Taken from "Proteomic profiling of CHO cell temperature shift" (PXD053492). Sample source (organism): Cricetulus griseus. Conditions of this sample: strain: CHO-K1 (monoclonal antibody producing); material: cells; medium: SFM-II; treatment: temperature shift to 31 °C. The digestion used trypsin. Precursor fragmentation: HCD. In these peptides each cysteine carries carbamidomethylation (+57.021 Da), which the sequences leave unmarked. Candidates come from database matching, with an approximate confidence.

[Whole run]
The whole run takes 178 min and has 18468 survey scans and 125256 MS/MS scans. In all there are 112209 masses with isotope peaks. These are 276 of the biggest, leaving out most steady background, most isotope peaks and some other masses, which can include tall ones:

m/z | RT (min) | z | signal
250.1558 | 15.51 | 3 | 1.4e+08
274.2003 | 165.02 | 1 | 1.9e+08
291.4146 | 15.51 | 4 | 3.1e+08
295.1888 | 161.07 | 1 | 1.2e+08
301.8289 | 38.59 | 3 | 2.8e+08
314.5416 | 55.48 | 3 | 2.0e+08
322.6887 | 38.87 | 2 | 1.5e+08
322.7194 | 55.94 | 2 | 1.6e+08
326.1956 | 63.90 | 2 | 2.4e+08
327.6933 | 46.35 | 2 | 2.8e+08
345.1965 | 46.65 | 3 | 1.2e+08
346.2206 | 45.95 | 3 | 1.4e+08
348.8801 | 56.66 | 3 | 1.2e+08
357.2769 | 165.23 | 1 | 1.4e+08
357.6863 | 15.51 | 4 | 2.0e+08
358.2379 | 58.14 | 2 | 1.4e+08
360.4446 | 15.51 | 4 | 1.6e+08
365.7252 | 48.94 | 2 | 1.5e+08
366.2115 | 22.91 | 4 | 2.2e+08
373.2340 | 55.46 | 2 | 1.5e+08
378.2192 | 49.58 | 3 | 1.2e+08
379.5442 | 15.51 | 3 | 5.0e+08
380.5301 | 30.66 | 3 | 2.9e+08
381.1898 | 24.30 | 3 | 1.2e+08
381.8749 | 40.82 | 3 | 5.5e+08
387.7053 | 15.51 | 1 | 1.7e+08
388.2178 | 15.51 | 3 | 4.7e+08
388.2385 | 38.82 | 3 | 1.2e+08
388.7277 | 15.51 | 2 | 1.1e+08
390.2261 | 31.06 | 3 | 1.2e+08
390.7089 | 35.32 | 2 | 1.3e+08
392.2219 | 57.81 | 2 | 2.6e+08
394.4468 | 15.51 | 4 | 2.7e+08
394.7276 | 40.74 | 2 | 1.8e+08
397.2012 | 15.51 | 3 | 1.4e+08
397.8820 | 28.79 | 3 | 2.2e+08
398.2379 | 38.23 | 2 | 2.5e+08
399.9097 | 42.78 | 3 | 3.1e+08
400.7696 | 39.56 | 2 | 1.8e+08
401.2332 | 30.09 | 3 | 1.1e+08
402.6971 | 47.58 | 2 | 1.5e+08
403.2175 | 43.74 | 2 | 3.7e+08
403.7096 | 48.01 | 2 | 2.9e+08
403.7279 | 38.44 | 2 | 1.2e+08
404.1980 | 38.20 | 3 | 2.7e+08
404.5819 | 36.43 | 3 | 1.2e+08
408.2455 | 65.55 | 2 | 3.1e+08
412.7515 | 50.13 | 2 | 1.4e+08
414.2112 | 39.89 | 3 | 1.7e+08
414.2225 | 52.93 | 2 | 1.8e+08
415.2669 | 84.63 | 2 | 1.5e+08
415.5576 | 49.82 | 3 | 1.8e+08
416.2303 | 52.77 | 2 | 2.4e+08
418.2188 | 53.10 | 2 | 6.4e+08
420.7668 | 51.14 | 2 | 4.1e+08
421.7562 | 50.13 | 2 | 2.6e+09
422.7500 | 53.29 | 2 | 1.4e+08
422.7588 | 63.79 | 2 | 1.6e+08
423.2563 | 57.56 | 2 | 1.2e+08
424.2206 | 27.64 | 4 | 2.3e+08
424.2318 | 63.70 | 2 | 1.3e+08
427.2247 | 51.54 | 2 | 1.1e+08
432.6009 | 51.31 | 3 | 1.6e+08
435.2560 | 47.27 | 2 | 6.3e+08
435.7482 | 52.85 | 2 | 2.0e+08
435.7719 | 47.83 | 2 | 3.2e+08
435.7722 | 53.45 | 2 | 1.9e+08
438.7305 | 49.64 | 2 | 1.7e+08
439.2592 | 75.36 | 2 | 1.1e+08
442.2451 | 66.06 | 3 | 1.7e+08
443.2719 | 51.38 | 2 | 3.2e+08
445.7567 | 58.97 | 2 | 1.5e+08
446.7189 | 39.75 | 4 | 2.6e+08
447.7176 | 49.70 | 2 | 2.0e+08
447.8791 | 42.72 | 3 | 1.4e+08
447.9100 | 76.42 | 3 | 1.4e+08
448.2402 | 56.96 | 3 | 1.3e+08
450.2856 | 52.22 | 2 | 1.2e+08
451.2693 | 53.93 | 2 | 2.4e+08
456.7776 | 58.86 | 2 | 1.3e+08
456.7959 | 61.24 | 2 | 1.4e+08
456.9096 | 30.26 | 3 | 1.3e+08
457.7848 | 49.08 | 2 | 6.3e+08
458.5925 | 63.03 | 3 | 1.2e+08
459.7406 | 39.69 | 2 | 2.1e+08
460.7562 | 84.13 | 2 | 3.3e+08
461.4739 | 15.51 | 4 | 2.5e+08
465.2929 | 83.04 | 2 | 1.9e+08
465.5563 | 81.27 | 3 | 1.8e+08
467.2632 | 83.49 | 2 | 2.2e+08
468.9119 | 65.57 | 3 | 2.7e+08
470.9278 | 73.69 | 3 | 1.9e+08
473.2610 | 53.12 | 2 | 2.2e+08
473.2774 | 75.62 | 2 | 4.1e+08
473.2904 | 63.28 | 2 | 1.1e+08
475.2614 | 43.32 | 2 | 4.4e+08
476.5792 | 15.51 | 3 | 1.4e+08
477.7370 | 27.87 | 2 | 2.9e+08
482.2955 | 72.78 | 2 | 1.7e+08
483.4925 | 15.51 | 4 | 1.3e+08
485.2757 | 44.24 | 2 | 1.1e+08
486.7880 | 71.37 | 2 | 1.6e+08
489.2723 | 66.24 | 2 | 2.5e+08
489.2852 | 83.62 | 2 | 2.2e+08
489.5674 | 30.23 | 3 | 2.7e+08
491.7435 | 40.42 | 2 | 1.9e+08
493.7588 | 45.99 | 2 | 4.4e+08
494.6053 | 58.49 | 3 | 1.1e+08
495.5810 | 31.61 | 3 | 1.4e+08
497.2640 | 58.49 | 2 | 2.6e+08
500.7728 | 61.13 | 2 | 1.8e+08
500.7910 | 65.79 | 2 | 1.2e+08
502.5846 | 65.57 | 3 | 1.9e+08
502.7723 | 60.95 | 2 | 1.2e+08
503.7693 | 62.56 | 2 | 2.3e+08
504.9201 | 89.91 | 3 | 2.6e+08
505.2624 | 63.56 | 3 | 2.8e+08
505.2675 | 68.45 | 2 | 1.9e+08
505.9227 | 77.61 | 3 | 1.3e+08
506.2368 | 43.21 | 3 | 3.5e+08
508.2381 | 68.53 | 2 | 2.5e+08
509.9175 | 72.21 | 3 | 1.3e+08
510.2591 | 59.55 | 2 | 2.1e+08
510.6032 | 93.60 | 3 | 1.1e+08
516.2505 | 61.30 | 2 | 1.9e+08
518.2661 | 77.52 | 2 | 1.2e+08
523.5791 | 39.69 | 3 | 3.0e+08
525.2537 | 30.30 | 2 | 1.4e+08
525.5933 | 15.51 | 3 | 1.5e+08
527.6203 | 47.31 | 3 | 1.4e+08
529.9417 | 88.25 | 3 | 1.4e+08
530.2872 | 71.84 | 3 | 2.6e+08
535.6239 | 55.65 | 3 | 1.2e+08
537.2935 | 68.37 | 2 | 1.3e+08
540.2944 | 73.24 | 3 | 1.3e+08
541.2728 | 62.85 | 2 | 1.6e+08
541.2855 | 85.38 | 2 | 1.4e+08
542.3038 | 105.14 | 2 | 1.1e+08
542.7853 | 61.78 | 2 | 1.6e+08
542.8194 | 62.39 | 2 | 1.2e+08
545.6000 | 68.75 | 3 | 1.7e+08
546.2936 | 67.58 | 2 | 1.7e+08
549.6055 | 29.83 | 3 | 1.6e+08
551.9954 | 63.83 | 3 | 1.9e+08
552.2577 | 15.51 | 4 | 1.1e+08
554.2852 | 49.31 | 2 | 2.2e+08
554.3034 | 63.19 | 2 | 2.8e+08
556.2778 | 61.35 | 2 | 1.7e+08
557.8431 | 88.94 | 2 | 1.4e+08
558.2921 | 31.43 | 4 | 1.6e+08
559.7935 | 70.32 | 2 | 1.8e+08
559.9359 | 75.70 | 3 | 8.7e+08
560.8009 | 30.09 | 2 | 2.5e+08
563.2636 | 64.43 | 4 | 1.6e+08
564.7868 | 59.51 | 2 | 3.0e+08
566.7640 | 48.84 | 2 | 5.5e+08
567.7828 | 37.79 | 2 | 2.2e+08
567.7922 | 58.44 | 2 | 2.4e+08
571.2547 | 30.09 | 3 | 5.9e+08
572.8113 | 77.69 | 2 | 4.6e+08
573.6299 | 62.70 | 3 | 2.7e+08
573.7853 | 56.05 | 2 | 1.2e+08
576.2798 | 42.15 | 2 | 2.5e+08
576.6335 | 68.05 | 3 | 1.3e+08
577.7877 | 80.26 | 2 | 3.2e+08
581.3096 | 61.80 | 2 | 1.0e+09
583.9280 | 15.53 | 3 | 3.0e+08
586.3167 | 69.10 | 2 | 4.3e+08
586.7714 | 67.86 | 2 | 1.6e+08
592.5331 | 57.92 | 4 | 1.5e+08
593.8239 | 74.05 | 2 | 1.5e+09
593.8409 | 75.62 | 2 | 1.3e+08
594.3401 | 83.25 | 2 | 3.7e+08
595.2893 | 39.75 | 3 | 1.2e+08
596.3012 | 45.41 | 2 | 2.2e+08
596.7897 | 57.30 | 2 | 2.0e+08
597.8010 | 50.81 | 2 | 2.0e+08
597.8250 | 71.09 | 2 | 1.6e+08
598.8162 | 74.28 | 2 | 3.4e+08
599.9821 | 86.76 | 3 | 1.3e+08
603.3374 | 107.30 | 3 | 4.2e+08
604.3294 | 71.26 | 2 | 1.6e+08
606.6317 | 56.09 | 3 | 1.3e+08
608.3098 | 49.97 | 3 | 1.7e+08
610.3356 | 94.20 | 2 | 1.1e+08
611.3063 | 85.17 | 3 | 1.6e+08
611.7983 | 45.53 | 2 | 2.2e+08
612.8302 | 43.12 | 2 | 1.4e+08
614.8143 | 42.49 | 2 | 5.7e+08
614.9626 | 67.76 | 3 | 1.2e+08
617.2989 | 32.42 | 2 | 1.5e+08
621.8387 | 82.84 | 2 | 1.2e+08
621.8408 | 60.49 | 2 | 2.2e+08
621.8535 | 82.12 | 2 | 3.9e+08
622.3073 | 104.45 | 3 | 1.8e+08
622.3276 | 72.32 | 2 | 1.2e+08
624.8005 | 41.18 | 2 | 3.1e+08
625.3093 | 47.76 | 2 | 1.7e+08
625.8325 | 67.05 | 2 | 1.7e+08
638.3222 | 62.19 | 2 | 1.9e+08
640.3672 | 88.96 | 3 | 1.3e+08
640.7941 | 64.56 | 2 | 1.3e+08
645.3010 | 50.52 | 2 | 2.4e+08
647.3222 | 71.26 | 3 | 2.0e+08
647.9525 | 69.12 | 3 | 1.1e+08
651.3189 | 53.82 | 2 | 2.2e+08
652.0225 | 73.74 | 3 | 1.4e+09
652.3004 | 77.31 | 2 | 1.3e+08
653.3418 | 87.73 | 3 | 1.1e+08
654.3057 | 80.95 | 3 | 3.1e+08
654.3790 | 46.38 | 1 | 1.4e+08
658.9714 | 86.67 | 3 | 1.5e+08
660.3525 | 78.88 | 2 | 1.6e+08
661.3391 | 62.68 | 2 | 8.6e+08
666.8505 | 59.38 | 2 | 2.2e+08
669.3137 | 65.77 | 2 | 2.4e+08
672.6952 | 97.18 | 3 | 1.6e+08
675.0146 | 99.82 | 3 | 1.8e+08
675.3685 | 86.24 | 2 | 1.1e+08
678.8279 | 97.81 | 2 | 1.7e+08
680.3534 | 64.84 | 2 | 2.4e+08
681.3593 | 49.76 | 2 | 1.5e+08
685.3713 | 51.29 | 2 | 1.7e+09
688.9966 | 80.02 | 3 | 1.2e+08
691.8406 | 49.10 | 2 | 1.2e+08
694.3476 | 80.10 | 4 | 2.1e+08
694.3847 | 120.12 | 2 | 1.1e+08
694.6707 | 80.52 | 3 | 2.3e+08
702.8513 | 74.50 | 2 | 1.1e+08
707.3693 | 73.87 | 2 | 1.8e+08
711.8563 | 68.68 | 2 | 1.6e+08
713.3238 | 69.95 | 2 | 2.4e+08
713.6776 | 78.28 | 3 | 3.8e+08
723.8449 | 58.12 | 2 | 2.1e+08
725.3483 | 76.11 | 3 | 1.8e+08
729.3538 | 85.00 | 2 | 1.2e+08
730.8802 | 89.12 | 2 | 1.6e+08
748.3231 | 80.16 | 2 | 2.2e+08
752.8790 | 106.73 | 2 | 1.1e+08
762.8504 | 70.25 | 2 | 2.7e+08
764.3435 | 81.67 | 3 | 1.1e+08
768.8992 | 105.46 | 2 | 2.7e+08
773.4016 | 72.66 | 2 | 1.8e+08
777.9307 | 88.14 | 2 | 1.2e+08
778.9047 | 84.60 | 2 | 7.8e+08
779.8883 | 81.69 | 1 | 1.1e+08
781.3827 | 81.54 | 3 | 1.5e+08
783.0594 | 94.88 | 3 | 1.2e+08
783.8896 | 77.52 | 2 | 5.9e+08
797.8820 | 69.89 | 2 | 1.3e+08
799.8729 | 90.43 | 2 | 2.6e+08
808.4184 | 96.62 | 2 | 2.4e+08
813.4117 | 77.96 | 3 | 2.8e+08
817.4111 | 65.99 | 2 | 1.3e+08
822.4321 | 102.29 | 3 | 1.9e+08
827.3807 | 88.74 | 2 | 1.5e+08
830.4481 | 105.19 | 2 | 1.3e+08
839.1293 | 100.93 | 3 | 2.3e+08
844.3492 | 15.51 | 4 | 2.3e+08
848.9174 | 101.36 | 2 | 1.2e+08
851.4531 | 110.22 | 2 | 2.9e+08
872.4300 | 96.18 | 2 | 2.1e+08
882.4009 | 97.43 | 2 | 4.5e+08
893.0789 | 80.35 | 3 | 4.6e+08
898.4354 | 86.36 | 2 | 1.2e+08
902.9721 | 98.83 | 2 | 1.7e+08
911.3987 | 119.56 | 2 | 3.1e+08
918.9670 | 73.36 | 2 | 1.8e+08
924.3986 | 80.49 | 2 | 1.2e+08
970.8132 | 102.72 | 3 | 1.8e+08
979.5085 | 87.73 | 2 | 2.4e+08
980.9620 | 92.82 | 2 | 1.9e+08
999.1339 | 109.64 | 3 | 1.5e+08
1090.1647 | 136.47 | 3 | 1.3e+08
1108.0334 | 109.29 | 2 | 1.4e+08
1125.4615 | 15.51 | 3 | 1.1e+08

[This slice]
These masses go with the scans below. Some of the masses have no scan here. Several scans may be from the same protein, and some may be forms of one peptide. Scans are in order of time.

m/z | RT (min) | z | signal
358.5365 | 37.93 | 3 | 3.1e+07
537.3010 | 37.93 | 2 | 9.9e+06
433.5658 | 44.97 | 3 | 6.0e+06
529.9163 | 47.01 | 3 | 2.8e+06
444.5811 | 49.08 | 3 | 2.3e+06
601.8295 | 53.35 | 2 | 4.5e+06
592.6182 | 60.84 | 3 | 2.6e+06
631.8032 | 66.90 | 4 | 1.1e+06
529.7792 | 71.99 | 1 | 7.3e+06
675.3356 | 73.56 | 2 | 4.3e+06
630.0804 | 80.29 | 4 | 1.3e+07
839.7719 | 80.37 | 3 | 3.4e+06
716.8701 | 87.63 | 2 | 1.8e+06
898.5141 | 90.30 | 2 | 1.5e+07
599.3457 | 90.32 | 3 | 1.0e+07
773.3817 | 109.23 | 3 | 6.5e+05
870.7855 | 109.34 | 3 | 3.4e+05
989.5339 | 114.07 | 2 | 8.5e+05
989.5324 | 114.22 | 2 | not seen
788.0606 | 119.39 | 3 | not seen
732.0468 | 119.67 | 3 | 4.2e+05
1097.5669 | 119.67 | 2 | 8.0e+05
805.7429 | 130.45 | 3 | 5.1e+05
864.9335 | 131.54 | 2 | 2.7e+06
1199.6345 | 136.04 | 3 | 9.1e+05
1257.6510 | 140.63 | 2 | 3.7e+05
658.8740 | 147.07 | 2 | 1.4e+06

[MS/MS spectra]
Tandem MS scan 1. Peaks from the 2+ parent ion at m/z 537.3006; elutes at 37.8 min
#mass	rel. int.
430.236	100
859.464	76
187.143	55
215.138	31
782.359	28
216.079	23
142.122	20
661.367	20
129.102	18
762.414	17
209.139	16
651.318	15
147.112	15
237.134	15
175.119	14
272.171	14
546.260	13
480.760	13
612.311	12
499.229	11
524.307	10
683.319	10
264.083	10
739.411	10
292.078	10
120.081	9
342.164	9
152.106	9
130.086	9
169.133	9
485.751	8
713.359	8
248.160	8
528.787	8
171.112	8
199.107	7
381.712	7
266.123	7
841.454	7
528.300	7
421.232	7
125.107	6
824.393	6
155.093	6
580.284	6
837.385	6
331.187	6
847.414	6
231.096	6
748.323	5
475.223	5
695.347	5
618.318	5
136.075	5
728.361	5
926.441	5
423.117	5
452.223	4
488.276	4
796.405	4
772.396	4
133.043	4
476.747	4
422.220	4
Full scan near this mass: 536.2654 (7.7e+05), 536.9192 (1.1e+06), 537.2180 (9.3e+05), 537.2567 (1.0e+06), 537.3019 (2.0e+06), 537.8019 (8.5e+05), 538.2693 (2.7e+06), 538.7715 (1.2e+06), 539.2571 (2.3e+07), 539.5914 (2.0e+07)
Possible identities:
- LTPTHYLTK, probability 0.99
From: Dolichyl-diphosphooligosaccharide--protein glycosyltransferase subunit 2 (Rpn2, A0A9J7G620)
Fragment assignments: 129.10 [y1-H2O], 130.09 [y1-NH3], 136.08 [imm Y], 147.11 [y1], 171.11 [int(TP-CO)], 187.14 [a2], 199.11 [int(TP)], 215.14 [b2], 248.16 [y2], 331.19 [y5²⁺], 381.71 [y6²⁺], 421.23 [y7-H2O²⁺], 430.24 [y7²⁺], 480.76 [y8²⁺], 499.23 [int(PTHY)], 524.31 [y4], 528.30 [p-H2O²⁺], 528.79 [p-NH3²⁺], 612.31 [int(PTHYL)], 661.37 [y5], 695.35 [b6-H2O], 713.36 [b6], 762.41 [y6], 841.45 [y7-H2O], 859.46 [y7]

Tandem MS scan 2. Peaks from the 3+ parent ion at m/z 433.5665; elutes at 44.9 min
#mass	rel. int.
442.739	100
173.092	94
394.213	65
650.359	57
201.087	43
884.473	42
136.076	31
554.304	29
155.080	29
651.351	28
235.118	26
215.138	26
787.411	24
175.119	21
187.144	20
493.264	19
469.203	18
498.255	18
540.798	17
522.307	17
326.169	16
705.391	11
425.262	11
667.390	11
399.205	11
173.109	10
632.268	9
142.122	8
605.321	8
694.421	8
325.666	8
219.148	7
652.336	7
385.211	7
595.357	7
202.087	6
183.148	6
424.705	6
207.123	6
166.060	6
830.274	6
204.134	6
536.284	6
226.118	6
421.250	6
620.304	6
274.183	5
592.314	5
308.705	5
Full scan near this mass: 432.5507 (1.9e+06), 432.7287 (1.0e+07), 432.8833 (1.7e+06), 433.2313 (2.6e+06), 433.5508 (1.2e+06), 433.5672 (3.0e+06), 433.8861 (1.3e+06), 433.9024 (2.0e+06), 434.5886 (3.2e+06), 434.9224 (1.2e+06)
Possible identities:
- AELTPHQTFVR, probability 0.99
From: Dolichyl-diphosphooligosaccharide--protein glycosyltransferase subunit 2 (Rpn2, A0A9J7G620)
Fragment assignments: 173.09 [a2], 175.12 [y1], 187.14 [int(LT-CO)], 201.09 [b2], 207.12 [int(PH-CO)], 215.14 [int(LT)], 235.12 [int(PH)], 274.18 [y2], 385.21 [y6-H2O²⁺], 394.21 [y6²⁺], 421.25 [y3], 442.74 [y7²⁺], 493.26 [y8²⁺], 522.31 [y4], 540.80 [y9-H2O²⁺], 605.32 [y10-H2O²⁺], 650.36 [y5], 787.41 [y6], 884.47 [y7]

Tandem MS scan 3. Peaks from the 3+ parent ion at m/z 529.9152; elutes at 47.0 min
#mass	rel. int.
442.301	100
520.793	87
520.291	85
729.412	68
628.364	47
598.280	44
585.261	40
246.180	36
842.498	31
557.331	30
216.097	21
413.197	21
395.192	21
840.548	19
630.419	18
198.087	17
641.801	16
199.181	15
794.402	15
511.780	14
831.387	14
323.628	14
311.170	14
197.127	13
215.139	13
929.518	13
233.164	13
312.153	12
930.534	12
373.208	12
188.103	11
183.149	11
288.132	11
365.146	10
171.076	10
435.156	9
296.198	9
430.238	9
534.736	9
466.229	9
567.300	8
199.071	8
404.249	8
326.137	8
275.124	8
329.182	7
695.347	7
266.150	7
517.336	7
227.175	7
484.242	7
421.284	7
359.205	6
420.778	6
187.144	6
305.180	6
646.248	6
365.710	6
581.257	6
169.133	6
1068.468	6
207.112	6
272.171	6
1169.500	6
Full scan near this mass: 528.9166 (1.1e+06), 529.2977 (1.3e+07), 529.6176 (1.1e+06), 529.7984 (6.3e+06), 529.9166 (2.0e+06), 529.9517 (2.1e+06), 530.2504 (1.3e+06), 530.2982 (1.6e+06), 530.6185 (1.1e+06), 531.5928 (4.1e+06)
Possible identities:
- ASFITDEEQHASPR, probability 0.90
From: Alpha-methylacyl-CoA racemase (LOC100758278, A0A3L7I507)
Fragment assignments: 207.11 [y4-NH3²⁺], 272.17 [y2], 288.13 [b3-H2O], 359.21 [y3], 430.24 [y4], 534.74 [y9²⁺], 567.30 [y5], 585.26 [y10²⁺], 641.80 [y11²⁺], 695.35 [y6], 1068.47 [y9], 1169.50 [y10]

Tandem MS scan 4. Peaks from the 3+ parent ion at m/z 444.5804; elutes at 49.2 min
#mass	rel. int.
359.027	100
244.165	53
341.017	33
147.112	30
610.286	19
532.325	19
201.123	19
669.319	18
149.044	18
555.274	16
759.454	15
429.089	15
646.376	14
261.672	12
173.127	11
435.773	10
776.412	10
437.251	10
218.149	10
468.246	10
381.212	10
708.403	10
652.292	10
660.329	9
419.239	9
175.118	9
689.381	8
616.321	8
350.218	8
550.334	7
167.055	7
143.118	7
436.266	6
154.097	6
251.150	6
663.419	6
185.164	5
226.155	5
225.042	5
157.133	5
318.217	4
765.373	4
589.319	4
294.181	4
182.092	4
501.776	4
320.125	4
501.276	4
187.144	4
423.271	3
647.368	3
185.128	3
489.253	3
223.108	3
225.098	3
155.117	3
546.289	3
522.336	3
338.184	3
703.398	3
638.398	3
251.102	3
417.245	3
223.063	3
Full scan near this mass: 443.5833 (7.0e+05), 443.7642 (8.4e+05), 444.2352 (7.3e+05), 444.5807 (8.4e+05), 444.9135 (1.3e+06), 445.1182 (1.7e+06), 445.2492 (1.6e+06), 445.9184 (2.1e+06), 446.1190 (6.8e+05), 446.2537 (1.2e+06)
Possible identities:
- VIHSILNSSYAK, probability 0.99
From: Tubulin gamma chain (Tubg1, G3HLY0)
Fragment assignments: 147.11 [y1], 185.16 [a2], 201.12 [y2-NH3], 218.15 [y2], 338.18 [int(IHS)], 350.22 [b3], 381.21 [y3], 419.24 [b4-H2O], 437.25 [b4], 468.25 [y4], 522.34 [a5], 532.33 [b5-H2O], 550.33 [b5], 555.27 [y5], 652.29 [y6-NH3], 663.42 [b6], 669.32 [y6], 759.45 [b7-H2O], 765.37 [y7-NH3]

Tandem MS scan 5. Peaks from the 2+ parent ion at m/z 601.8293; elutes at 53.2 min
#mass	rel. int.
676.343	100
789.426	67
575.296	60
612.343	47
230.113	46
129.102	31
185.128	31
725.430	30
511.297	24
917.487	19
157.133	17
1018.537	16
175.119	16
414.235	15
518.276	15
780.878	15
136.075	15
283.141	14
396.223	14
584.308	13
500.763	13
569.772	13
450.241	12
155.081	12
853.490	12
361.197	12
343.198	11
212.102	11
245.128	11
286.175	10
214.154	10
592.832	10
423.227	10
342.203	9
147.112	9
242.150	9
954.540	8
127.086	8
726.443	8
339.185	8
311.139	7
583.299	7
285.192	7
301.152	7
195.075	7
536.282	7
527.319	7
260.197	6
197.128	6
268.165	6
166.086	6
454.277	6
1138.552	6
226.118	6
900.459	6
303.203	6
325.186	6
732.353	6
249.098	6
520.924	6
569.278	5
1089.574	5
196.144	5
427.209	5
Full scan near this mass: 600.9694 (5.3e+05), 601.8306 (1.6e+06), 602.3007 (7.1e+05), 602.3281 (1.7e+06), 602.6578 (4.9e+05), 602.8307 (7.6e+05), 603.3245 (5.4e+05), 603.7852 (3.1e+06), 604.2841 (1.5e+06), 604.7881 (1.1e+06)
Possible identities:
- LATQLTGPVM(+15.99)R, probability 0.99
From: Large ribosomal subunit protein eL13 (RPL13, Q9Z313)
Fragment assignments: 127.09 [int(GP-CO)], 155.08 [int(GP)], 157.13 [a2], 175.12 [y1], 185.13 [b2], 197.13 [int(PV)], 212.10 [int(TQ-H2O)], 214.15 [int(QL-CO)], 230.11 [int(TQ)], 242.15 [int(QL)], 268.17 [b3-H2O], 283.14 [int(ATQ-H2O)], 286.18 [b3], 301.15 [int(ATQ)], 325.19 [int(TQL-H2O)], 343.20 [int(TQL)], 396.22 [b4-H2O], 414.24 [b4], 450.24 [y8-H2O²⁺], 454.28 [y4-CH4SO], 500.76 [y9-H2O²⁺], 511.30 [y5-CH4SO], 518.28 [y4], 527.32 [b5], 536.28 [y10-H2O²⁺], 575.30 [y5], 592.83 [p-H2O²⁺], 612.34 [y6-CH4SO], 676.34 [y6], 725.43 [y7-CH4SO], 789.43 [y7], 853.49 [y8-CH4SO], 900.46 [y8-NH3], 917.49 [y8], 954.54 [y9-CH4SO], 1018.54 [y9], 1089.57 [y10]

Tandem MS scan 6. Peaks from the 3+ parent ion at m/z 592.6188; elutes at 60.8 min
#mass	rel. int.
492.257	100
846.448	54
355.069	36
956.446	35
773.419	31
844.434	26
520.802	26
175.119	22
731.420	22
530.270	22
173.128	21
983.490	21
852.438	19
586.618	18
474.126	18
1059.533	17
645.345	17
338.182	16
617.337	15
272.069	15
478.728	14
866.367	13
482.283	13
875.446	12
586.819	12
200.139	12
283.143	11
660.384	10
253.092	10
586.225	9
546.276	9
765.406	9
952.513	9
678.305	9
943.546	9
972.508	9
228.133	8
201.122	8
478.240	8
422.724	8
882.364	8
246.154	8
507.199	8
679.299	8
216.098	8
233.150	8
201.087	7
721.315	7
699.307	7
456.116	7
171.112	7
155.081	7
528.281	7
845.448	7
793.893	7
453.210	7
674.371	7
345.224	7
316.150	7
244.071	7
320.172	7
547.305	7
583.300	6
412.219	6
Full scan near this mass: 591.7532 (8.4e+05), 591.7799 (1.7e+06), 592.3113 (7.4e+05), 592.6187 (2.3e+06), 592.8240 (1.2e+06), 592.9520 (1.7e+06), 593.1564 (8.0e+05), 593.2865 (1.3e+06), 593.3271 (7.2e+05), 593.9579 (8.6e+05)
Possible identities:
- QCSDLLSQAQYHVAR, probability 0.99
From: RNA polymerase-associated protein CTR9 homolog (Ctr9, G3HYL1)
Fragment assignments: 175.12 [y1], 246.15 [y2], 272.07 [b2-NH3], 316.15 [int(SDL)], 345.22 [y3], 422.72 [y7²⁺], 474.13 [b4-NH3], 478.24 [y8-NH3²⁺], 482.28 [y4], 530.27 [y9²⁺], 586.23 [b5-H2O], 586.62 [p-H2O³⁺], 645.35 [y5], 699.31 [b6-H2O], 844.43 [y7], 972.51 [y8], 1059.53 [y9]

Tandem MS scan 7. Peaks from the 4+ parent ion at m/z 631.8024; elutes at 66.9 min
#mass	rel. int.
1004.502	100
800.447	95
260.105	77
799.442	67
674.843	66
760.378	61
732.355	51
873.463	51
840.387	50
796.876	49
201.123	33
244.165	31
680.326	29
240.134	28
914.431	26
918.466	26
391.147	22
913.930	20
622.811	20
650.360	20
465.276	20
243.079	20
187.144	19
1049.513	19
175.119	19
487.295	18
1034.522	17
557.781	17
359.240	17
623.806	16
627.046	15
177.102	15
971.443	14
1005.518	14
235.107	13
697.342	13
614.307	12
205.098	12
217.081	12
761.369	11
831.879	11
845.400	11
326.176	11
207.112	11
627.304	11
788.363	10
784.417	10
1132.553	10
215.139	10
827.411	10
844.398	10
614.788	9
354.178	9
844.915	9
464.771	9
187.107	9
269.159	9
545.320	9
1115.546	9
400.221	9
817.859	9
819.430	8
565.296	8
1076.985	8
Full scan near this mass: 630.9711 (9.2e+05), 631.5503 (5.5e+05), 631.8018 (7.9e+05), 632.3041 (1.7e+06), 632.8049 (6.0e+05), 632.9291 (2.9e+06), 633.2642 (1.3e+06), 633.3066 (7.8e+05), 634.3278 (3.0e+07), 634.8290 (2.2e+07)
Possible identities:
- QDKPIDFSEDTRPSPCYQLAR with an M+1 precursor, probability 0.98
From: Large ribosomal subunit protein mL38 (Mrpl38, A0A3L7HA03)
Fragment assignments: 175.12 [y1], 354.18 [b3-H2O], 359.24 [y3], 487.30 [y4], 565.30 [b5-NH3], 627.05 [p-H2O⁴⁺], 627.30 [p-NH3⁴⁺], 650.36 [y5], 674.84 [y11²⁺], 680.33 [b6-NH3], 697.34 [b6], 732.36 [y12²⁺], 788.36 [y13-NH3²⁺], 796.88 [y13²⁺], 831.88 [y14-NH3²⁺], 840.39 [y14²⁺], 913.93 [y15²⁺], 914.43 [b8-NH3], 971.44 [y16²⁺]

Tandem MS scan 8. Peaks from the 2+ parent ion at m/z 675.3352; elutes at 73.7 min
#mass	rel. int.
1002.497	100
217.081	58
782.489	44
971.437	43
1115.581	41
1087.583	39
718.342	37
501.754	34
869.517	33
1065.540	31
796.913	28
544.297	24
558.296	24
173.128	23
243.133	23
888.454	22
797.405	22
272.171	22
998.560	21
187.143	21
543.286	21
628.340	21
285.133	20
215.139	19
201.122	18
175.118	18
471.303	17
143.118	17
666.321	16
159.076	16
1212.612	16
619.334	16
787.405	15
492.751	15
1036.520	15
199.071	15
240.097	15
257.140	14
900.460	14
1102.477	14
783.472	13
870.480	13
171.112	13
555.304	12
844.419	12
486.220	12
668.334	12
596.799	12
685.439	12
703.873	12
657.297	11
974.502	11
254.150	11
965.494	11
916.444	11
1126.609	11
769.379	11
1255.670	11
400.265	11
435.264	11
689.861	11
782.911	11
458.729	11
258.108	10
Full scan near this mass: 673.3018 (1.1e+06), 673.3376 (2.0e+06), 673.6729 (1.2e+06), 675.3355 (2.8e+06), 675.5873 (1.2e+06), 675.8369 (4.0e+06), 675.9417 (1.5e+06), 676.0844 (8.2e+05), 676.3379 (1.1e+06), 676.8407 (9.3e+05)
Possible identities:
- ASLDRPFTNLES, probability 0.99
From: Dolichyl-diphosphooligosaccharide--protein glycosyltransferase subunit 2 (Rpn2, A0A9J7G620)
Fragment assignments: 159.08 [b2], 217.08 [y2-H2O], 254.15 [b3-H2O], 492.75 [b9-H2O²⁺], 501.75 [b9²⁺], 543.29 [b5], 558.30 [b10²⁺], 787.41 [b7], 888.45 [b8], 974.50 [a9], 1002.50 [b9], 1087.58 [a10], 1115.58 [b10]

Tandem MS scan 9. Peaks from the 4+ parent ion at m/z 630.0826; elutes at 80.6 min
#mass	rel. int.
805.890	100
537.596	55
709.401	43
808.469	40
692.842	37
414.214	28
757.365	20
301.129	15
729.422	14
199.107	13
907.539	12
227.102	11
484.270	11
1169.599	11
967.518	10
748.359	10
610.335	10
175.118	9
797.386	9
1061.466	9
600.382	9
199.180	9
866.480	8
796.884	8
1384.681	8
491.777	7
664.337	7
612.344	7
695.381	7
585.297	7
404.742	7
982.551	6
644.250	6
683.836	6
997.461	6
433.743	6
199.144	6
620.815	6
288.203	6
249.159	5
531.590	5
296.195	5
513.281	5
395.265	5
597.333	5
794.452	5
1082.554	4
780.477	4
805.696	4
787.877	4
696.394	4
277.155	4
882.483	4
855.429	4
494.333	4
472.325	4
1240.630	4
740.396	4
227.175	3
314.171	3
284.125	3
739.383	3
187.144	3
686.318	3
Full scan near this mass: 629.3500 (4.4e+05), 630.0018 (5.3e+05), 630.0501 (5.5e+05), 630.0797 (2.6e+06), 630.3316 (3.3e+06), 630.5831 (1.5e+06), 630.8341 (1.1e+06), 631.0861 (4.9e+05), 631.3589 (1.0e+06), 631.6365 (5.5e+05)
Possible identities:
- YHIPVVVVPEGSASDTHEQAILR, probability 0.99
From: Dolichyl-diphosphooligosaccharide--protein glycosyltransferase subunit 2 (Rpn2, A0A9J7G620)
Fragment assignments: 175.12 [y1], 199.11 [int(PE-CO)], 199.14 [int(VV)], 199.18 [int(IL-CO)], 227.10 [int(PE)], 227.18 [int(IL)], 284.13 [int(PEG)], 288.20 [y2], 296.20 [int(PVV)], 301.13 [b2], 395.27 [int(PVVV)], 404.74 [b7²⁺], 414.21 [b3], 433.74 [y7²⁺], 472.33 [y4], 484.27 [y8²⁺], 494.33 [int(PVVVV)], 537.60 [y15³⁺], 585.30 [y10²⁺], 600.38 [y5], 610.34 [b5], 620.82 [y11²⁺], 664.34 [y12²⁺], 683.84 [y13-H2O²⁺], 692.84 [y13²⁺], 709.40 [b6], 729.42 [y6], 748.36 [y14-H2O²⁺], 757.37 [y14²⁺], 780.48 [a7], 796.88 [y15-H2O²⁺], 797.39 [y15-NH3²⁺], 805.89 [y15²⁺], 808.47 [b7], 855.43 [y16²⁺], 866.48 [y7], 907.54 [b8], 967.52 [y8], 1082.55 [y9], 1169.60 [y10], 1240.63 [y11], 1384.68 [y13]

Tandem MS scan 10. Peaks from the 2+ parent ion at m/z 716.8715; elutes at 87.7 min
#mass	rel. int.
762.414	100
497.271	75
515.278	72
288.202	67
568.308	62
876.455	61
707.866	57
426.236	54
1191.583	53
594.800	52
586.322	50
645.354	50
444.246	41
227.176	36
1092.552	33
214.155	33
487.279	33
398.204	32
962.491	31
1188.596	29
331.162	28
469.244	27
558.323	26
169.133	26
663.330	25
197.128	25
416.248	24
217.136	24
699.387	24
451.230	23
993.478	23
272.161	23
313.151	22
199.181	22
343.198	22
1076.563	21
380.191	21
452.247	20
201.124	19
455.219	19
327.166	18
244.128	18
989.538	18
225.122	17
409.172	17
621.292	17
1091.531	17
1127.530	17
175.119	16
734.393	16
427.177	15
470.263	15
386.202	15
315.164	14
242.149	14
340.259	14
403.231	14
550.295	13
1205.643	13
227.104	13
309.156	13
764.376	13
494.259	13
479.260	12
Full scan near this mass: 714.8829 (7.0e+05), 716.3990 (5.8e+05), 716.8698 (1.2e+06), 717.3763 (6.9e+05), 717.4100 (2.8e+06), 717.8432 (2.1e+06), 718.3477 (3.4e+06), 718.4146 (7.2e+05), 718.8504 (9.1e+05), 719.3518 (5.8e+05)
Possible identities:
- QLDSLNPYVDIR, probability 0.99
From: Purine nucleoside phosphorylase LACC1 (Lacc1, G3H846)
Fragment assignments: 175.12 [y1], 214.16 [a2], 225.12 [b2-NH3], 242.15 [b2], 288.20 [y2], 315.16 [int(SLN)], 386.20 [y3-NH3], 403.23 [y3], 427.18 [b4-NH3], 707.87 [p-H2O²⁺], 762.41 [y6], 876.46 [y7], 989.54 [y8], 1076.56 [y9], 1127.53 [b10-H2O], 1191.58 [y10]

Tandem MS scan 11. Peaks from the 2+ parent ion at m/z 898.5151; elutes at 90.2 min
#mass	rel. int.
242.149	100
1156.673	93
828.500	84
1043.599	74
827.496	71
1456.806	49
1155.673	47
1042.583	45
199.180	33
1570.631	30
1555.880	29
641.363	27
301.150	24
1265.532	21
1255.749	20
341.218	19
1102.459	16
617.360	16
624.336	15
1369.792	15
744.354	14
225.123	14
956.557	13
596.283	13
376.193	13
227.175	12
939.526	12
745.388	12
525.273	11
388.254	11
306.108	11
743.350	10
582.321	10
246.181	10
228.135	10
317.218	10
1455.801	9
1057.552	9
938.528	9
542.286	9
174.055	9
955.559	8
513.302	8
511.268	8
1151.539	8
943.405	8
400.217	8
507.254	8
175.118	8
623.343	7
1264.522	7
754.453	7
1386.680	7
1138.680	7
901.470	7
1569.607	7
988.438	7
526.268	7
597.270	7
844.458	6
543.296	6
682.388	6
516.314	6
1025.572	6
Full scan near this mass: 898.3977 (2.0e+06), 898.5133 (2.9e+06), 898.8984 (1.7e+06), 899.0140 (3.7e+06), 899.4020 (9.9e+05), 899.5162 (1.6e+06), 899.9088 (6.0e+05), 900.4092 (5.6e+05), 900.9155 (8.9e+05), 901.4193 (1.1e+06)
Possible identities:
- LQVSNVLSQPLTQAAVK, probability 0.99
From: Dolichyl-diphosphooligosaccharide--protein glycosyltransferase subunit 2 (Rpn2, A0A9J7G620)
Fragment assignments: 225.12 [b2-NH3], 242.15 [b2], 246.18 [y2], 301.15 [int(VSN)], 317.22 [y3], 341.22 [b3], 388.25 [y4], 400.22 [int(VSNV)], 516.31 [y5], 542.29 [b5], 582.32 [int(PLTQAA)], 617.36 [y6], 623.34 [b6-H2O], 624.34 [b6-NH3], 641.36 [b6], 754.45 [b7], 827.50 [y8], 938.53 [y9-NH3], 955.56 [y9], 1025.57 [y10-NH3], 1042.58 [y10], 1155.67 [y11], 1455.80 [y14]

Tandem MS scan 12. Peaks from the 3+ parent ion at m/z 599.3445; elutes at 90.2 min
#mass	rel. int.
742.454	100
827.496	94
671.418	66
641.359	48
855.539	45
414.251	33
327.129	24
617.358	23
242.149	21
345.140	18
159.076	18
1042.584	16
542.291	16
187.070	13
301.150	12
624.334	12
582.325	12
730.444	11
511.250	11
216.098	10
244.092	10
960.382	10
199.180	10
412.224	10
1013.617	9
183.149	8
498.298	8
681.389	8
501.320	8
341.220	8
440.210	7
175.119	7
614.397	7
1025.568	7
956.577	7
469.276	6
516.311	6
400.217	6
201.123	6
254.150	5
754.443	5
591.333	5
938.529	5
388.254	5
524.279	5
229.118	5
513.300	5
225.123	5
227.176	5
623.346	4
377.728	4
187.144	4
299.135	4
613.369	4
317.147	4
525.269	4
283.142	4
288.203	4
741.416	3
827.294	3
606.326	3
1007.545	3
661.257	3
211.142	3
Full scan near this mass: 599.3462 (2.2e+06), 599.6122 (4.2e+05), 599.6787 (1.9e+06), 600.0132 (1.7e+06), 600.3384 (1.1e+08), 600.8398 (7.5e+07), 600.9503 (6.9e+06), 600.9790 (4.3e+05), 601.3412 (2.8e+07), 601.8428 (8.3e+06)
Same neutral mass as scan 11, in a different charge state and at about the same time. The peaks in common include scan 11's b5, b6, b7, y4, y5, y6, y8 and y10.
Possible identities:
- LQVSNVLSQPLTQAAVK, probability 0.99
From: Dolichyl-diphosphooligosaccharide--protein glycosyltransferase subunit 2 (Rpn2, A0A9J7G620)
Fragment assignments: 225.12 [b2-NH3], 242.15 [b2], 301.15 [int(VSN)], 341.22 [b3], 388.25 [y4], 400.22 [int(VSNV)], 414.25 [y8²⁺], 469.28 [y9-H2O²⁺], 516.31 [y5], 524.28 [b5-H2O], 525.27 [b5-NH3], 542.29 [b5], 582.33 [int(PLTQAA)], 613.37 [a6], 617.36 [y6], 623.35 [b6-H2O], 624.33 [b6-NH3], 641.36 [b6], 730.44 [y7], 754.44 [b7], 827.50 [y8], 938.53 [y9-NH3], 1025.57 [y10-NH3], 1042.58 [y10]

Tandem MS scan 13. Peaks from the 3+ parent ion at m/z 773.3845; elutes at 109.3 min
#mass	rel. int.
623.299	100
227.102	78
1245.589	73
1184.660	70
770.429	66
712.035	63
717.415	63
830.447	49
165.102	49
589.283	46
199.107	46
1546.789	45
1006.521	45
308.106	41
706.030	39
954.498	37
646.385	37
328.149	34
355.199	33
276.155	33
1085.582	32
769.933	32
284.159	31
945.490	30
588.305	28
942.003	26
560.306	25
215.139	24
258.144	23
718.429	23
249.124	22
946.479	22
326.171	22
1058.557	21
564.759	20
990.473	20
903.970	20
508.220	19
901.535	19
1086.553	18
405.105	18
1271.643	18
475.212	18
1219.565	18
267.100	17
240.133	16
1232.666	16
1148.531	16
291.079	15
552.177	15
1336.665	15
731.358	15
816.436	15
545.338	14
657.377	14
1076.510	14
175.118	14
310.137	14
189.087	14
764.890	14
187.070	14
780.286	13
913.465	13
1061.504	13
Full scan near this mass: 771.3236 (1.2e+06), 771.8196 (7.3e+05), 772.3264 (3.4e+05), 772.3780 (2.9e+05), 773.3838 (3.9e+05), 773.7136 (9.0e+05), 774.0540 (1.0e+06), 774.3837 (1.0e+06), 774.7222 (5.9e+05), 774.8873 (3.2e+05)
Possible identities:
- FCEDLDPEKPADALATSLGLR, probability 0.90
From: Histone PARylation factor 1 (A0A8C2QKW0)
Fragment assignments: 175.12 [y1], 308.11 [b2], 545.34 [y5], 552.18 [b4], 646.39 [y6], 717.42 [y7], 769.93 [y15²⁺], 780.29 [b6], 901.54 [y9], 1184.66 [y12]

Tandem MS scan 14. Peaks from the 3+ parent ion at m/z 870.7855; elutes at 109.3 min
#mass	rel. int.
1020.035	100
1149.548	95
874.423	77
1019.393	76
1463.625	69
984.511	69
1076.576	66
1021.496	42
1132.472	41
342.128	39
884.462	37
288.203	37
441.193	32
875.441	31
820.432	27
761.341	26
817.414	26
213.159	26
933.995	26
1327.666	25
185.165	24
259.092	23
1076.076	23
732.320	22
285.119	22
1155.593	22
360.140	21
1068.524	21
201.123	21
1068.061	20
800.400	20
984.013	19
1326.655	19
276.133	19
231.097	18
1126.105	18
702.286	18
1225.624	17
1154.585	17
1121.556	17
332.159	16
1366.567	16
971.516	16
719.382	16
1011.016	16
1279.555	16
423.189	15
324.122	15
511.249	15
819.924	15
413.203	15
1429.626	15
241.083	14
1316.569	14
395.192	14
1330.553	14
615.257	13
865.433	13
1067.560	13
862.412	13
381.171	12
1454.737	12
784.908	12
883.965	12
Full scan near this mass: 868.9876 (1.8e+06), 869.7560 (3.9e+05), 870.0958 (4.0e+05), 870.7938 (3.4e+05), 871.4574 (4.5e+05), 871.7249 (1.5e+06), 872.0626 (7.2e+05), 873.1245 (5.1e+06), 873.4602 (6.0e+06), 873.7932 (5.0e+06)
Possible identities:
- EETVLATVQ(+0.98)ALQTASHLSQQADLR, probability 0.50
- EETVLATVQALQ(+0.98)TASHLSQQADLR, probability 0.35
The peaks do not settle the modification site.
From: Dolichyl-diphosphooligosaccharide--protein glycosyltransferase subunit 2 (Rpn2, A0A9J7G620)
Fragment assignments (best match): 185.17 [int(VL-CO)], 201.12 [int(TV)], 213.16 [int(VL)], 231.10 [a2], 241.08 [b2-H2O], 259.09 [b2], 288.20 [y2], 342.13 [b3-H2O], 360.14 [b3], 441.19 [b4-H2O], 800.40 [y7-NH3], 817.41 [y7], 819.92 [y15²⁺], 820.43 [y15²⁺ 13C], 875.44 [y16-H2O²⁺], 884.46 [y16²⁺], 934.00 [y17²⁺], 984.51 [y18²⁺], 1011.02 [y19-H2O²⁺], 1020.04 [y19²⁺], 1067.56 [y9], 1068.06 [y20-NH3²⁺], 1076.58 [y20²⁺], 1126.11 [y21²⁺], 1154.59 [y10], 1155.59 [y10 13C], 1225.62 [y11], 1326.66 [y12], 1327.67 [y12 13C], 1454.74 [y13]

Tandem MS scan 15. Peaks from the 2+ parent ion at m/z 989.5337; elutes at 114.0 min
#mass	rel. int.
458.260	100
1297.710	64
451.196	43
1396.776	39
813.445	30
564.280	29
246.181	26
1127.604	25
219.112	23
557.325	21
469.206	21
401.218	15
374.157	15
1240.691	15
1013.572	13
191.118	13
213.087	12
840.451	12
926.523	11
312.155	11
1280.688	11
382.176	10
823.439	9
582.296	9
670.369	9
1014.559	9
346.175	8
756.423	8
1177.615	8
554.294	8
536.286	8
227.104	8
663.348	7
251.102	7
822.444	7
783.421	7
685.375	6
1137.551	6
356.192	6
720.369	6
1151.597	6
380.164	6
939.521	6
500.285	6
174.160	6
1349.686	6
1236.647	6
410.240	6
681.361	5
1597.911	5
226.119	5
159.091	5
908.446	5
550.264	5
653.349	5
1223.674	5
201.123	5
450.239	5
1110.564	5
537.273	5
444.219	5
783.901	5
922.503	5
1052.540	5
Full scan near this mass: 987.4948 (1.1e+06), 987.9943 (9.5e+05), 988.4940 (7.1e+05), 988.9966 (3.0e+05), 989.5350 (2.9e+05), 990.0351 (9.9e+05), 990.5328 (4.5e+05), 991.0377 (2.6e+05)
Possible identities:
- AFYSIVGLNSLGAQVPDVK, probability 0.99
From: Dolichyl-diphosphooligosaccharide--protein glycosyltransferase subunit 2 (Rpn2, A0A9J7G620)
Fragment assignments: 191.12 [a2], 201.12 [int(SI)], 213.09 [int(PD)], 219.11 [b2], 246.18 [y2], 251.10 [int(YS)], 312.16 [int(VPD)], 356.19 [int(GAQV)], 382.18 [b3], 451.20 [b4-H2O], 458.26 [y4], 469.21 [b4], 554.29 [a5], 557.33 [y5], 564.28 [b5-H2O], 582.30 [b5], 663.35 [b6-H2O], 681.36 [b6], 720.37 [b7-H2O], 756.42 [y7], 813.45 [y8], 926.52 [y9], 1052.54 [b10], 1127.60 [y11], 1240.69 [y12], 1280.69 [y13-NH3], 1297.71 [y13], 1396.78 [y14]

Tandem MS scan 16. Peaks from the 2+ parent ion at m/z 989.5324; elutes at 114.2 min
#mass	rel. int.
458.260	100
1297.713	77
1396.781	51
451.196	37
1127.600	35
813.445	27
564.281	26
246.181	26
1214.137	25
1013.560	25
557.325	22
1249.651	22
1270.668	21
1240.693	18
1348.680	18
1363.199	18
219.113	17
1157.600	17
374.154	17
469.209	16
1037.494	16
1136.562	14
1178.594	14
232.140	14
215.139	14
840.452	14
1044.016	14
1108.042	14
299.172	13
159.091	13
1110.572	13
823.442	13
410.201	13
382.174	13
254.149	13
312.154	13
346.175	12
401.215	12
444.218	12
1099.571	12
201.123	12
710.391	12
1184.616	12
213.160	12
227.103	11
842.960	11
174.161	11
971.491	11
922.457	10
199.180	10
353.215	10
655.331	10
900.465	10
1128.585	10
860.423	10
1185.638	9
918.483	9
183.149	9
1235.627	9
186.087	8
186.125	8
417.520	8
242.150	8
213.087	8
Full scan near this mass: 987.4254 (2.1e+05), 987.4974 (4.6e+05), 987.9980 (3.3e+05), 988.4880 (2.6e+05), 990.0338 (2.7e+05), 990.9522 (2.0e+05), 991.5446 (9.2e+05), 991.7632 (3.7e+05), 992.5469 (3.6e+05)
The same precursor as scan 15 and at about the same time. Shared peaks include that scan's y2, y4, y5, y8, y11, y12, y13 and y14.
Possible identities:
- AFYSIVGLNSLGAQVPDVK, probability 0.99
From: Dolichyl-diphosphooligosaccharide--protein glycosyltransferase subunit 2 (Rpn2, A0A9J7G620)
Fragment assignments: 201.12 [int(SI)], 213.09 [int(PD)], 213.16 [int(IV)], 219.11 [b2], 242.15 [int(LGA)], 246.18 [y2], 299.17 [int(AQV)], 312.15 [int(VPD)], 382.17 [b3], 451.20 [b4-H2O], 458.26 [y4], 469.21 [b4], 557.33 [y5], 564.28 [b5-H2O], 813.45 [y8], 1013.56 [y10], 1110.57 [y11-NH3], 1127.60 [y11], 1240.69 [y12], 1297.71 [y13], 1396.78 [y14]

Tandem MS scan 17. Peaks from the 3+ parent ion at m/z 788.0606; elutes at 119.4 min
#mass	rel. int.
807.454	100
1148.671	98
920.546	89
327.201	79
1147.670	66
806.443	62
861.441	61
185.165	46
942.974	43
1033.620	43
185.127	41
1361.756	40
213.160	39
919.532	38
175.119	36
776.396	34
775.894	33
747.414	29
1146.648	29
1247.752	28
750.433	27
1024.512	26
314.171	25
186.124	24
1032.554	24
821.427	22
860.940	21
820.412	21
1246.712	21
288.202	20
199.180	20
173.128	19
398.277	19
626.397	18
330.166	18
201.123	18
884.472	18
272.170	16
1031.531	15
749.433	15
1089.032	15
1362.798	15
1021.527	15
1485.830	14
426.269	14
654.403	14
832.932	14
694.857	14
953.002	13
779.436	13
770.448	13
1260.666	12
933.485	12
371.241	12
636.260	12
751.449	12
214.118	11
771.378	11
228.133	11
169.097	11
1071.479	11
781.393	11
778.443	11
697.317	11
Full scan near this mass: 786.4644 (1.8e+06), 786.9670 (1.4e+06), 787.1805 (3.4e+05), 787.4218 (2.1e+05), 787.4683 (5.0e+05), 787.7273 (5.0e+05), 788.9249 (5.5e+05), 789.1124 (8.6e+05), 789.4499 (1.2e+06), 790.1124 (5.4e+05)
Possible identities:
- LAEYYGLYQ(+0.98)DLFHGATFVPR with an M+1 precursor, probability 0.65
- LAEYYGLYQDLFHGATFVPR with an M+2 precursor, probability 0.20
The 1 Da shift has two readings: isotope or deamidation.
From: Large ribosomal subunit protein mL38 (Mrpl38, A0A3L7HA03)
Fragment assignments (best match): 175.12 [y1], 185.13 [b2], 186.12 [y3²⁺], 272.17 [y2], 314.17 [b3], 371.24 [y3], 694.86 [y12²⁺], 697.32 [b6], 747.41 [y7], 776.40 [y13²⁺], 832.93 [y14²⁺], 861.44 [y15²⁺], 884.47 [y8], 942.97 [y16²⁺], 1024.51 [y17²⁺], 1031.53 [y9], 1089.03 [y18²⁺]

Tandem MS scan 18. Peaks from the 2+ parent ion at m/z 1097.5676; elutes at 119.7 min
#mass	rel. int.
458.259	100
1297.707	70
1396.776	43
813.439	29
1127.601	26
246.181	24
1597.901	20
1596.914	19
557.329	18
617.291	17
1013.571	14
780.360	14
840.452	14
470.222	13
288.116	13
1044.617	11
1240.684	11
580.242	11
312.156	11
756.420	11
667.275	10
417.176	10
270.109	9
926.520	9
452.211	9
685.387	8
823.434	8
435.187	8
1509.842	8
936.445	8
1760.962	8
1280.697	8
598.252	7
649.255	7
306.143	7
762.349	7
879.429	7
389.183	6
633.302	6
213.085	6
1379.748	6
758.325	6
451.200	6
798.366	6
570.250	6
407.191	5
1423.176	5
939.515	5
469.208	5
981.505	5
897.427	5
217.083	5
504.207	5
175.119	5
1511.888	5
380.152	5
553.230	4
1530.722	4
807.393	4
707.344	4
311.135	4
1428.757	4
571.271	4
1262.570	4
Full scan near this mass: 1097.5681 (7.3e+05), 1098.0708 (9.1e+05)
Compared with scan 15, this peptide measures about 216.07 Da heavier. Recurring here: that scan's y5, y7, y8, y9, y11, y12, y13 and y14. Shifted by that mass: scan 15's b2 to 435.19 (b4 here), b3 to 598.25 (b5 here), b5 to 798.37 (b7 here), b6 to 897.43 (b8 here).
Possible identities:
- ESAFYSIVGLNSLGAQVPDVK, probability 0.99
From: Dolichyl-diphosphooligosaccharide--protein glycosyltransferase subunit 2 (Rpn2, A0A9J7G620)
Fragment assignments: 213.09 [int(PD)], 217.08 [b2], 246.18 [y2], 270.11 [b3-H2O], 288.12 [b3], 306.14 [int(SAF)], 311.14 [int(FY)], 312.16 [int(VPD)], 407.19 [a4], 417.18 [b4-H2O], 435.19 [b4], 458.26 [y4], 469.21 [int(SAFY)], 557.33 [y5], 570.25 [a5], 580.24 [b5-H2O], 598.25 [b5], 667.28 [b6-H2O], 685.39 [y6], 756.42 [y7], 780.36 [b7-H2O], 798.37 [b7], 813.44 [y8], 879.43 [b8-H2O], 897.43 [b8], 926.52 [y9], 936.45 [b9-H2O], 1013.57 [y10], 1127.60 [y11], 1240.68 [y12], 1280.70 [y13-NH3], 1297.71 [y13], 1379.75 [y14-NH3], 1396.78 [y14], 1509.84 [y15], 1596.91 [y16]

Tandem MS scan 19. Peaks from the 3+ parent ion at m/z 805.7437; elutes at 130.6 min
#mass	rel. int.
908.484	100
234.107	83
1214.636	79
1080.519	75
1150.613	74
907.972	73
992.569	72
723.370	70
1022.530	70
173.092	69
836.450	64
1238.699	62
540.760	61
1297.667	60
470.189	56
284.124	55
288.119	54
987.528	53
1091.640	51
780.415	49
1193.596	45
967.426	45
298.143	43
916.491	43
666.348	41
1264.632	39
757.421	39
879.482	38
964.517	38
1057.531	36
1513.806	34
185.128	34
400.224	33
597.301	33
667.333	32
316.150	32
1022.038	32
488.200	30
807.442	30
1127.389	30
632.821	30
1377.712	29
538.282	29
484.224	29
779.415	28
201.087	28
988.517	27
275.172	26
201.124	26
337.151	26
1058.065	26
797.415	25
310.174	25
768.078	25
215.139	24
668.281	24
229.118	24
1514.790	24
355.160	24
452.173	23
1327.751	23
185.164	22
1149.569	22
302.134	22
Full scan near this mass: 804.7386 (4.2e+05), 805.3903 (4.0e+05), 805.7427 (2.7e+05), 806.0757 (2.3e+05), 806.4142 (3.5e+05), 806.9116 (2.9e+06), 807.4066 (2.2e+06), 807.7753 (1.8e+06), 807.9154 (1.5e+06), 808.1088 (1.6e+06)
Possible identities:
- EATADISDVWLNLAHIYVEQK, probability 0.99
From: RNA polymerase-associated protein CTR9 homolog (Ctr9, G3HYL1)
Fragment assignments: 173.09 [a2], 201.09 [b2], 275.17 [y2], 284.12 [b3-H2O], 288.12 [int(TAD)], 302.13 [b3], 316.15 [int(DIS)], 355.16 [b4-H2O], 470.19 [b5-H2O], 488.20 [b5], 666.35 [y5], 757.42 [y12²⁺], 779.42 [y6], 907.97 [y15²⁺], 916.49 [y7], 964.52 [y16²⁺], 987.53 [y8], 1022.04 [y17²⁺], 1022.53 [y17²⁺ 13C], 1057.53 [y18²⁺], 1214.64 [y10], 1327.75 [y11], 1513.81 [y12]

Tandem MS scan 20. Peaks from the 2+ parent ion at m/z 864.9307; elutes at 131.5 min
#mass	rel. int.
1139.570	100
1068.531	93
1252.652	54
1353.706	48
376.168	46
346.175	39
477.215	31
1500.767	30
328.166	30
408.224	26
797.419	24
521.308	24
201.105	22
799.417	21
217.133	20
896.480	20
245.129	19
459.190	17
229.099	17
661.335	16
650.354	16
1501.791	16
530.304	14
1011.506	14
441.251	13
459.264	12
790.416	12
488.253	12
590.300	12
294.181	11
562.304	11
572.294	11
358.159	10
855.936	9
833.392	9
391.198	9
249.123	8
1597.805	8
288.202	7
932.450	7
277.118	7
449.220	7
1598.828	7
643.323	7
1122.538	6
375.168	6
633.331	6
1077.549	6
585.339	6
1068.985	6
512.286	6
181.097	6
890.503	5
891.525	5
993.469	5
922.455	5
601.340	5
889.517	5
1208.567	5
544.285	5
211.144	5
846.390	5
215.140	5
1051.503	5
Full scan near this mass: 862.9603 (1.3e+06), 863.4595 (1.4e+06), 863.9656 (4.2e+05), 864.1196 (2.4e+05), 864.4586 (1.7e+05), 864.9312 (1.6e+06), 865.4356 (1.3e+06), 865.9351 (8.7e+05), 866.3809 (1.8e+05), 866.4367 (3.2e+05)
Possible identities:
- MPFTLAGDVFELNFK, probability 0.99
From: Dolichyl-diphosphooligosaccharide--protein glycosyltransferase subunit 2 (Rpn2, A0A9J7G620)
Fragment assignments: 201.11 [a2], 215.14 [int(TL)], 217.13 [int(PF-CO)], 229.10 [b2], 245.13 [int(PF)], 249.12 [int(FT)], 277.12 [int(FE)], 294.18 [y2], 328.17 [int(PFT-H2O)], 346.18 [int(PFT)], 358.16 [b3-H2O], 376.17 [b3], 391.20 [y3-NH3], 408.22 [y3], 449.22 [a4], 477.22 [b4], 521.31 [y4], 562.30 [a5], 572.29 [b5-H2O], 590.30 [b5], 633.33 [y5-NH3], 643.32 [b6-H2O], 650.35 [y5], 661.34 [b6], 790.42 [y14-H2O²⁺], 797.42 [y6], 799.42 [y14²⁺], 833.39 [b8], 855.94 [p-H2O²⁺], 896.48 [y7], 932.45 [b9], 1011.51 [y8], 1051.50 [y9-NH3], 1068.53 [y9], 1122.54 [y10-NH3], 1139.57 [y10], 1208.57 [b11], 1252.65 [y11], 1353.71 [y12], 1500.77 [y13], 1597.81 [y14]

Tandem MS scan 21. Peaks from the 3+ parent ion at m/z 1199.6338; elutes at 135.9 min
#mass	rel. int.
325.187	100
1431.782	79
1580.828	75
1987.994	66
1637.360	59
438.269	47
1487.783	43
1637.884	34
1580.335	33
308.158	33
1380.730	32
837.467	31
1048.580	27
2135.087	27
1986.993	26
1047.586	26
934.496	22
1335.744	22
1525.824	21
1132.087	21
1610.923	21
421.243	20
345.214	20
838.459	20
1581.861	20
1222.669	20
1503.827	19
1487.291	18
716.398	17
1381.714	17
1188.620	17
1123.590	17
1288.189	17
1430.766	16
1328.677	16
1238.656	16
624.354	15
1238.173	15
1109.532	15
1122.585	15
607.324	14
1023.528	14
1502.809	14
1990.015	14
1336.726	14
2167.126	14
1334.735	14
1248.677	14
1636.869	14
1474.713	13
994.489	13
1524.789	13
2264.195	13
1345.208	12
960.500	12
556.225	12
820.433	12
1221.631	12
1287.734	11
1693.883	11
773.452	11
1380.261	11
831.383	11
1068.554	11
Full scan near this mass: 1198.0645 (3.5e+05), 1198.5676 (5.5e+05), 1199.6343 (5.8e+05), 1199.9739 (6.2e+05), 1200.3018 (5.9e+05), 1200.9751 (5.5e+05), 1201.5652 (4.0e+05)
Possible identities: no reliable match

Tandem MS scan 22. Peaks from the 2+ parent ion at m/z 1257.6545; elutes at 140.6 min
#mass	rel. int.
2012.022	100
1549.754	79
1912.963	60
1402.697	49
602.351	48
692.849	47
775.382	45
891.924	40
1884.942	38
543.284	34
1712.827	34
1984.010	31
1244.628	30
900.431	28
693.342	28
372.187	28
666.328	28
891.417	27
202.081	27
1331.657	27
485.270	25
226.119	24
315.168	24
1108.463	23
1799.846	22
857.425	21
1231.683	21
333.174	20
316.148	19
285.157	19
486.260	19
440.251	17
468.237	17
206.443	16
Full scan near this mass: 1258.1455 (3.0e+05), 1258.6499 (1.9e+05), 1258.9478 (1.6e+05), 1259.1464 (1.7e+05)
Possible identities:
- ASLDRPFTNLESAFYSIVGLNSL, probability 0.90
From: Dolichyl-diphosphooligosaccharide--protein glycosyltransferase subunit 2 (Rpn2, A0A9J7G620)
Fragment assignments: 202.08 [int(NS)], 285.16 [int(GLN)], 315.17 [y3-H2O], 316.15 [y3-NH3], 333.17 [y3], 372.19 [int(GLNS)], 485.27 [y5-H2O], 486.26 [y5-NH3], 543.28 [b5], 602.35 [y6], 666.33 [b12²⁺], 692.85 [b13-H2O²⁺], 693.34 [b13-NH3²⁺], 775.38 [b14²⁺], 891.42 [b16-H2O²⁺], 891.92 [b16-NH3²⁺], 900.43 [b16²⁺], 1244.63 [b11], 1331.66 [b12], 1402.70 [b13], 1549.75 [b14], 1712.83 [b15], 1799.85 [b16], 1884.94 [a17], 1912.96 [b17], 1984.01 [a18], 2012.02 [b18]

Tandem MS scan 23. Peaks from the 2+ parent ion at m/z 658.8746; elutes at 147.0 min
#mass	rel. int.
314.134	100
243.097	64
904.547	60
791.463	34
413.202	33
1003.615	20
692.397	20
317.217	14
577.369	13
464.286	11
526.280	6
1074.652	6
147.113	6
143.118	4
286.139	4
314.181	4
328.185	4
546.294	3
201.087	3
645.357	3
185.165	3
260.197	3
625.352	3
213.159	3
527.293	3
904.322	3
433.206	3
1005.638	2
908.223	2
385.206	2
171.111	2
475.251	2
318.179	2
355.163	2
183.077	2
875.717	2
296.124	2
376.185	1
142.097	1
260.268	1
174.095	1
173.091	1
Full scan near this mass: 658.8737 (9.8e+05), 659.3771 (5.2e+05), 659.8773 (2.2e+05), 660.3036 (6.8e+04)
Possible identities:
- (+42.01)-AEAVLVDLFGLK, probability 0.99
From: Purine nucleoside phosphorylase LACC1 (Lacc1, G3H846)
Fragment assignments: 143.12 [int(AV-CO)], 147.11 [y1], 171.11 [int(AV)], 173.09 [int(EA-CO)], 183.08 [int(EA-H2O)], 185.17 [int(VL-CO)], 201.09 [int(EA)], 213.16 [int(VL)], 243.10 [b2], 260.20 [y2], 286.14 [a3], 296.12 [b3-H2O], 314.13 [b3], 317.22 [y3], 318.18 [int(LFG)], 328.19 [int(LVD)], 376.19 [int(DLF)], 385.21 [a4], 413.20 [b4], 433.21 [int(DLFG)], 464.29 [y4], 475.25 [int(VDLF)], 526.28 [b5], 577.37 [y5], 625.35 [b6], 692.40 [y6], 791.46 [y7], 904.55 [y8], 1003.62 [y9], 1074.65 [y10]

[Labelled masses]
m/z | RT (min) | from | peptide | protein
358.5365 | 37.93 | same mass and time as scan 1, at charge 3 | LTPTHYLTK | Rpn2
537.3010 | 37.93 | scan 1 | LTPTHYLTK | Rpn2
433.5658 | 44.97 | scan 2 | AELTPHQTFVR | Rpn2
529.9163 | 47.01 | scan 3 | ASFITDEEQHASPR | Alpha-methylacyl-CoA racemase (A0A3L7I507)
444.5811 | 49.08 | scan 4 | VIHSILNSSYAK | Tubg1
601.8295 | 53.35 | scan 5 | LATQLTGPVM(+15.99)R | RPL13
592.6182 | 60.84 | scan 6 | QCSDLLSQAQYHVAR | Ctr9
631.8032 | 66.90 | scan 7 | QDKPIDFSEDTRPSPCYQLAR with an M+1 precursor | Mrpl38
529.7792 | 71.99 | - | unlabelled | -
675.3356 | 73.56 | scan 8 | ASLDRPFTNLES | Rpn2
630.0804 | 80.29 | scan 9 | YHIPVVVVPEGSASDTHEQAILR | Rpn2
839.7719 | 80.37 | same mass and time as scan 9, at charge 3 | YHIPVVVVPEGSASDTHEQAILR | Rpn2
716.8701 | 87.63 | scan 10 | QLDSLNPYVDIR | Lacc1
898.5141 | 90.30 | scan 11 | LQVSNVLSQPLTQAAVK | Rpn2
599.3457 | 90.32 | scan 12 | LQVSNVLSQPLTQAAVK | Rpn2
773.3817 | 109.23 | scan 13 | FCEDLDPEKPADALATSLGLR | Histone PARylation factor 1 (A0A8C2QKW0)
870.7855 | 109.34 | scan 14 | EETVLATVQ(+0.98)ALQTASHLSQQADLR (site uncertain) | Rpn2
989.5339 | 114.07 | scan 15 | AFYSIVGLNSLGAQVPDVK | Rpn2
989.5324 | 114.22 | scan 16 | AFYSIVGLNSLGAQVPDVK | Rpn2
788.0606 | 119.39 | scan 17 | LAEYYGLYQ(+0.98)DLFHGATFVPR with an M+1 precursor (uncertain) | Mrpl38
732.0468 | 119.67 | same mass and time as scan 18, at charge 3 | ESAFYSIVGLNSLGAQVPDVK | Rpn2
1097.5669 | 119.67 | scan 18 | ESAFYSIVGLNSLGAQVPDVK | Rpn2
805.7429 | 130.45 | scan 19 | EATADISDVWLNLAHIYVEQK | Ctr9
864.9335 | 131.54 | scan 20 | MPFTLAGDVFELNFK | Rpn2
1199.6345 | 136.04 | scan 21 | unlabelled | -
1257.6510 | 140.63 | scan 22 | ASLDRPFTNLESAFYSIVGLNSL | Rpn2
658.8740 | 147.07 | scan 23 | (+42.01)-AEAVLVDLFGLK | Lacc1

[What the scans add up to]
- Scans 1, 2, 8, 9, 11, 12, 14, 15, 16, 18, 20 and 22: 10 peptides of Dolichyl-diphosphooligosaccharide--protein glycosyltransferase subunit 2 (Rpn2, A0A9J7G620). These scans cover residues 23-31, 39-69, 155-178, 267-306, 324-338 and 428-438 of its 660 residues.
- Scans 6 and 19: 2 peptides of RNA polymerase-associated protein CTR9 homolog (Ctr9, G3HYL1). These scans cover residues 675-695 and 816-830 of its 1171 residues.
- Scans 7 and 17: 2 peptides of Large ribosomal subunit protein mL38 (Mrpl38, A0A3L7HA03). These scans cover residues 151-170 and 275-295 of its 380 residues.
- Scans 10 and 23: 2 peptides of Purine nucleoside phosphorylase LACC1 (Lacc1, G3H846). These scans cover residues 2-13 and 360-371 of its 427 residues.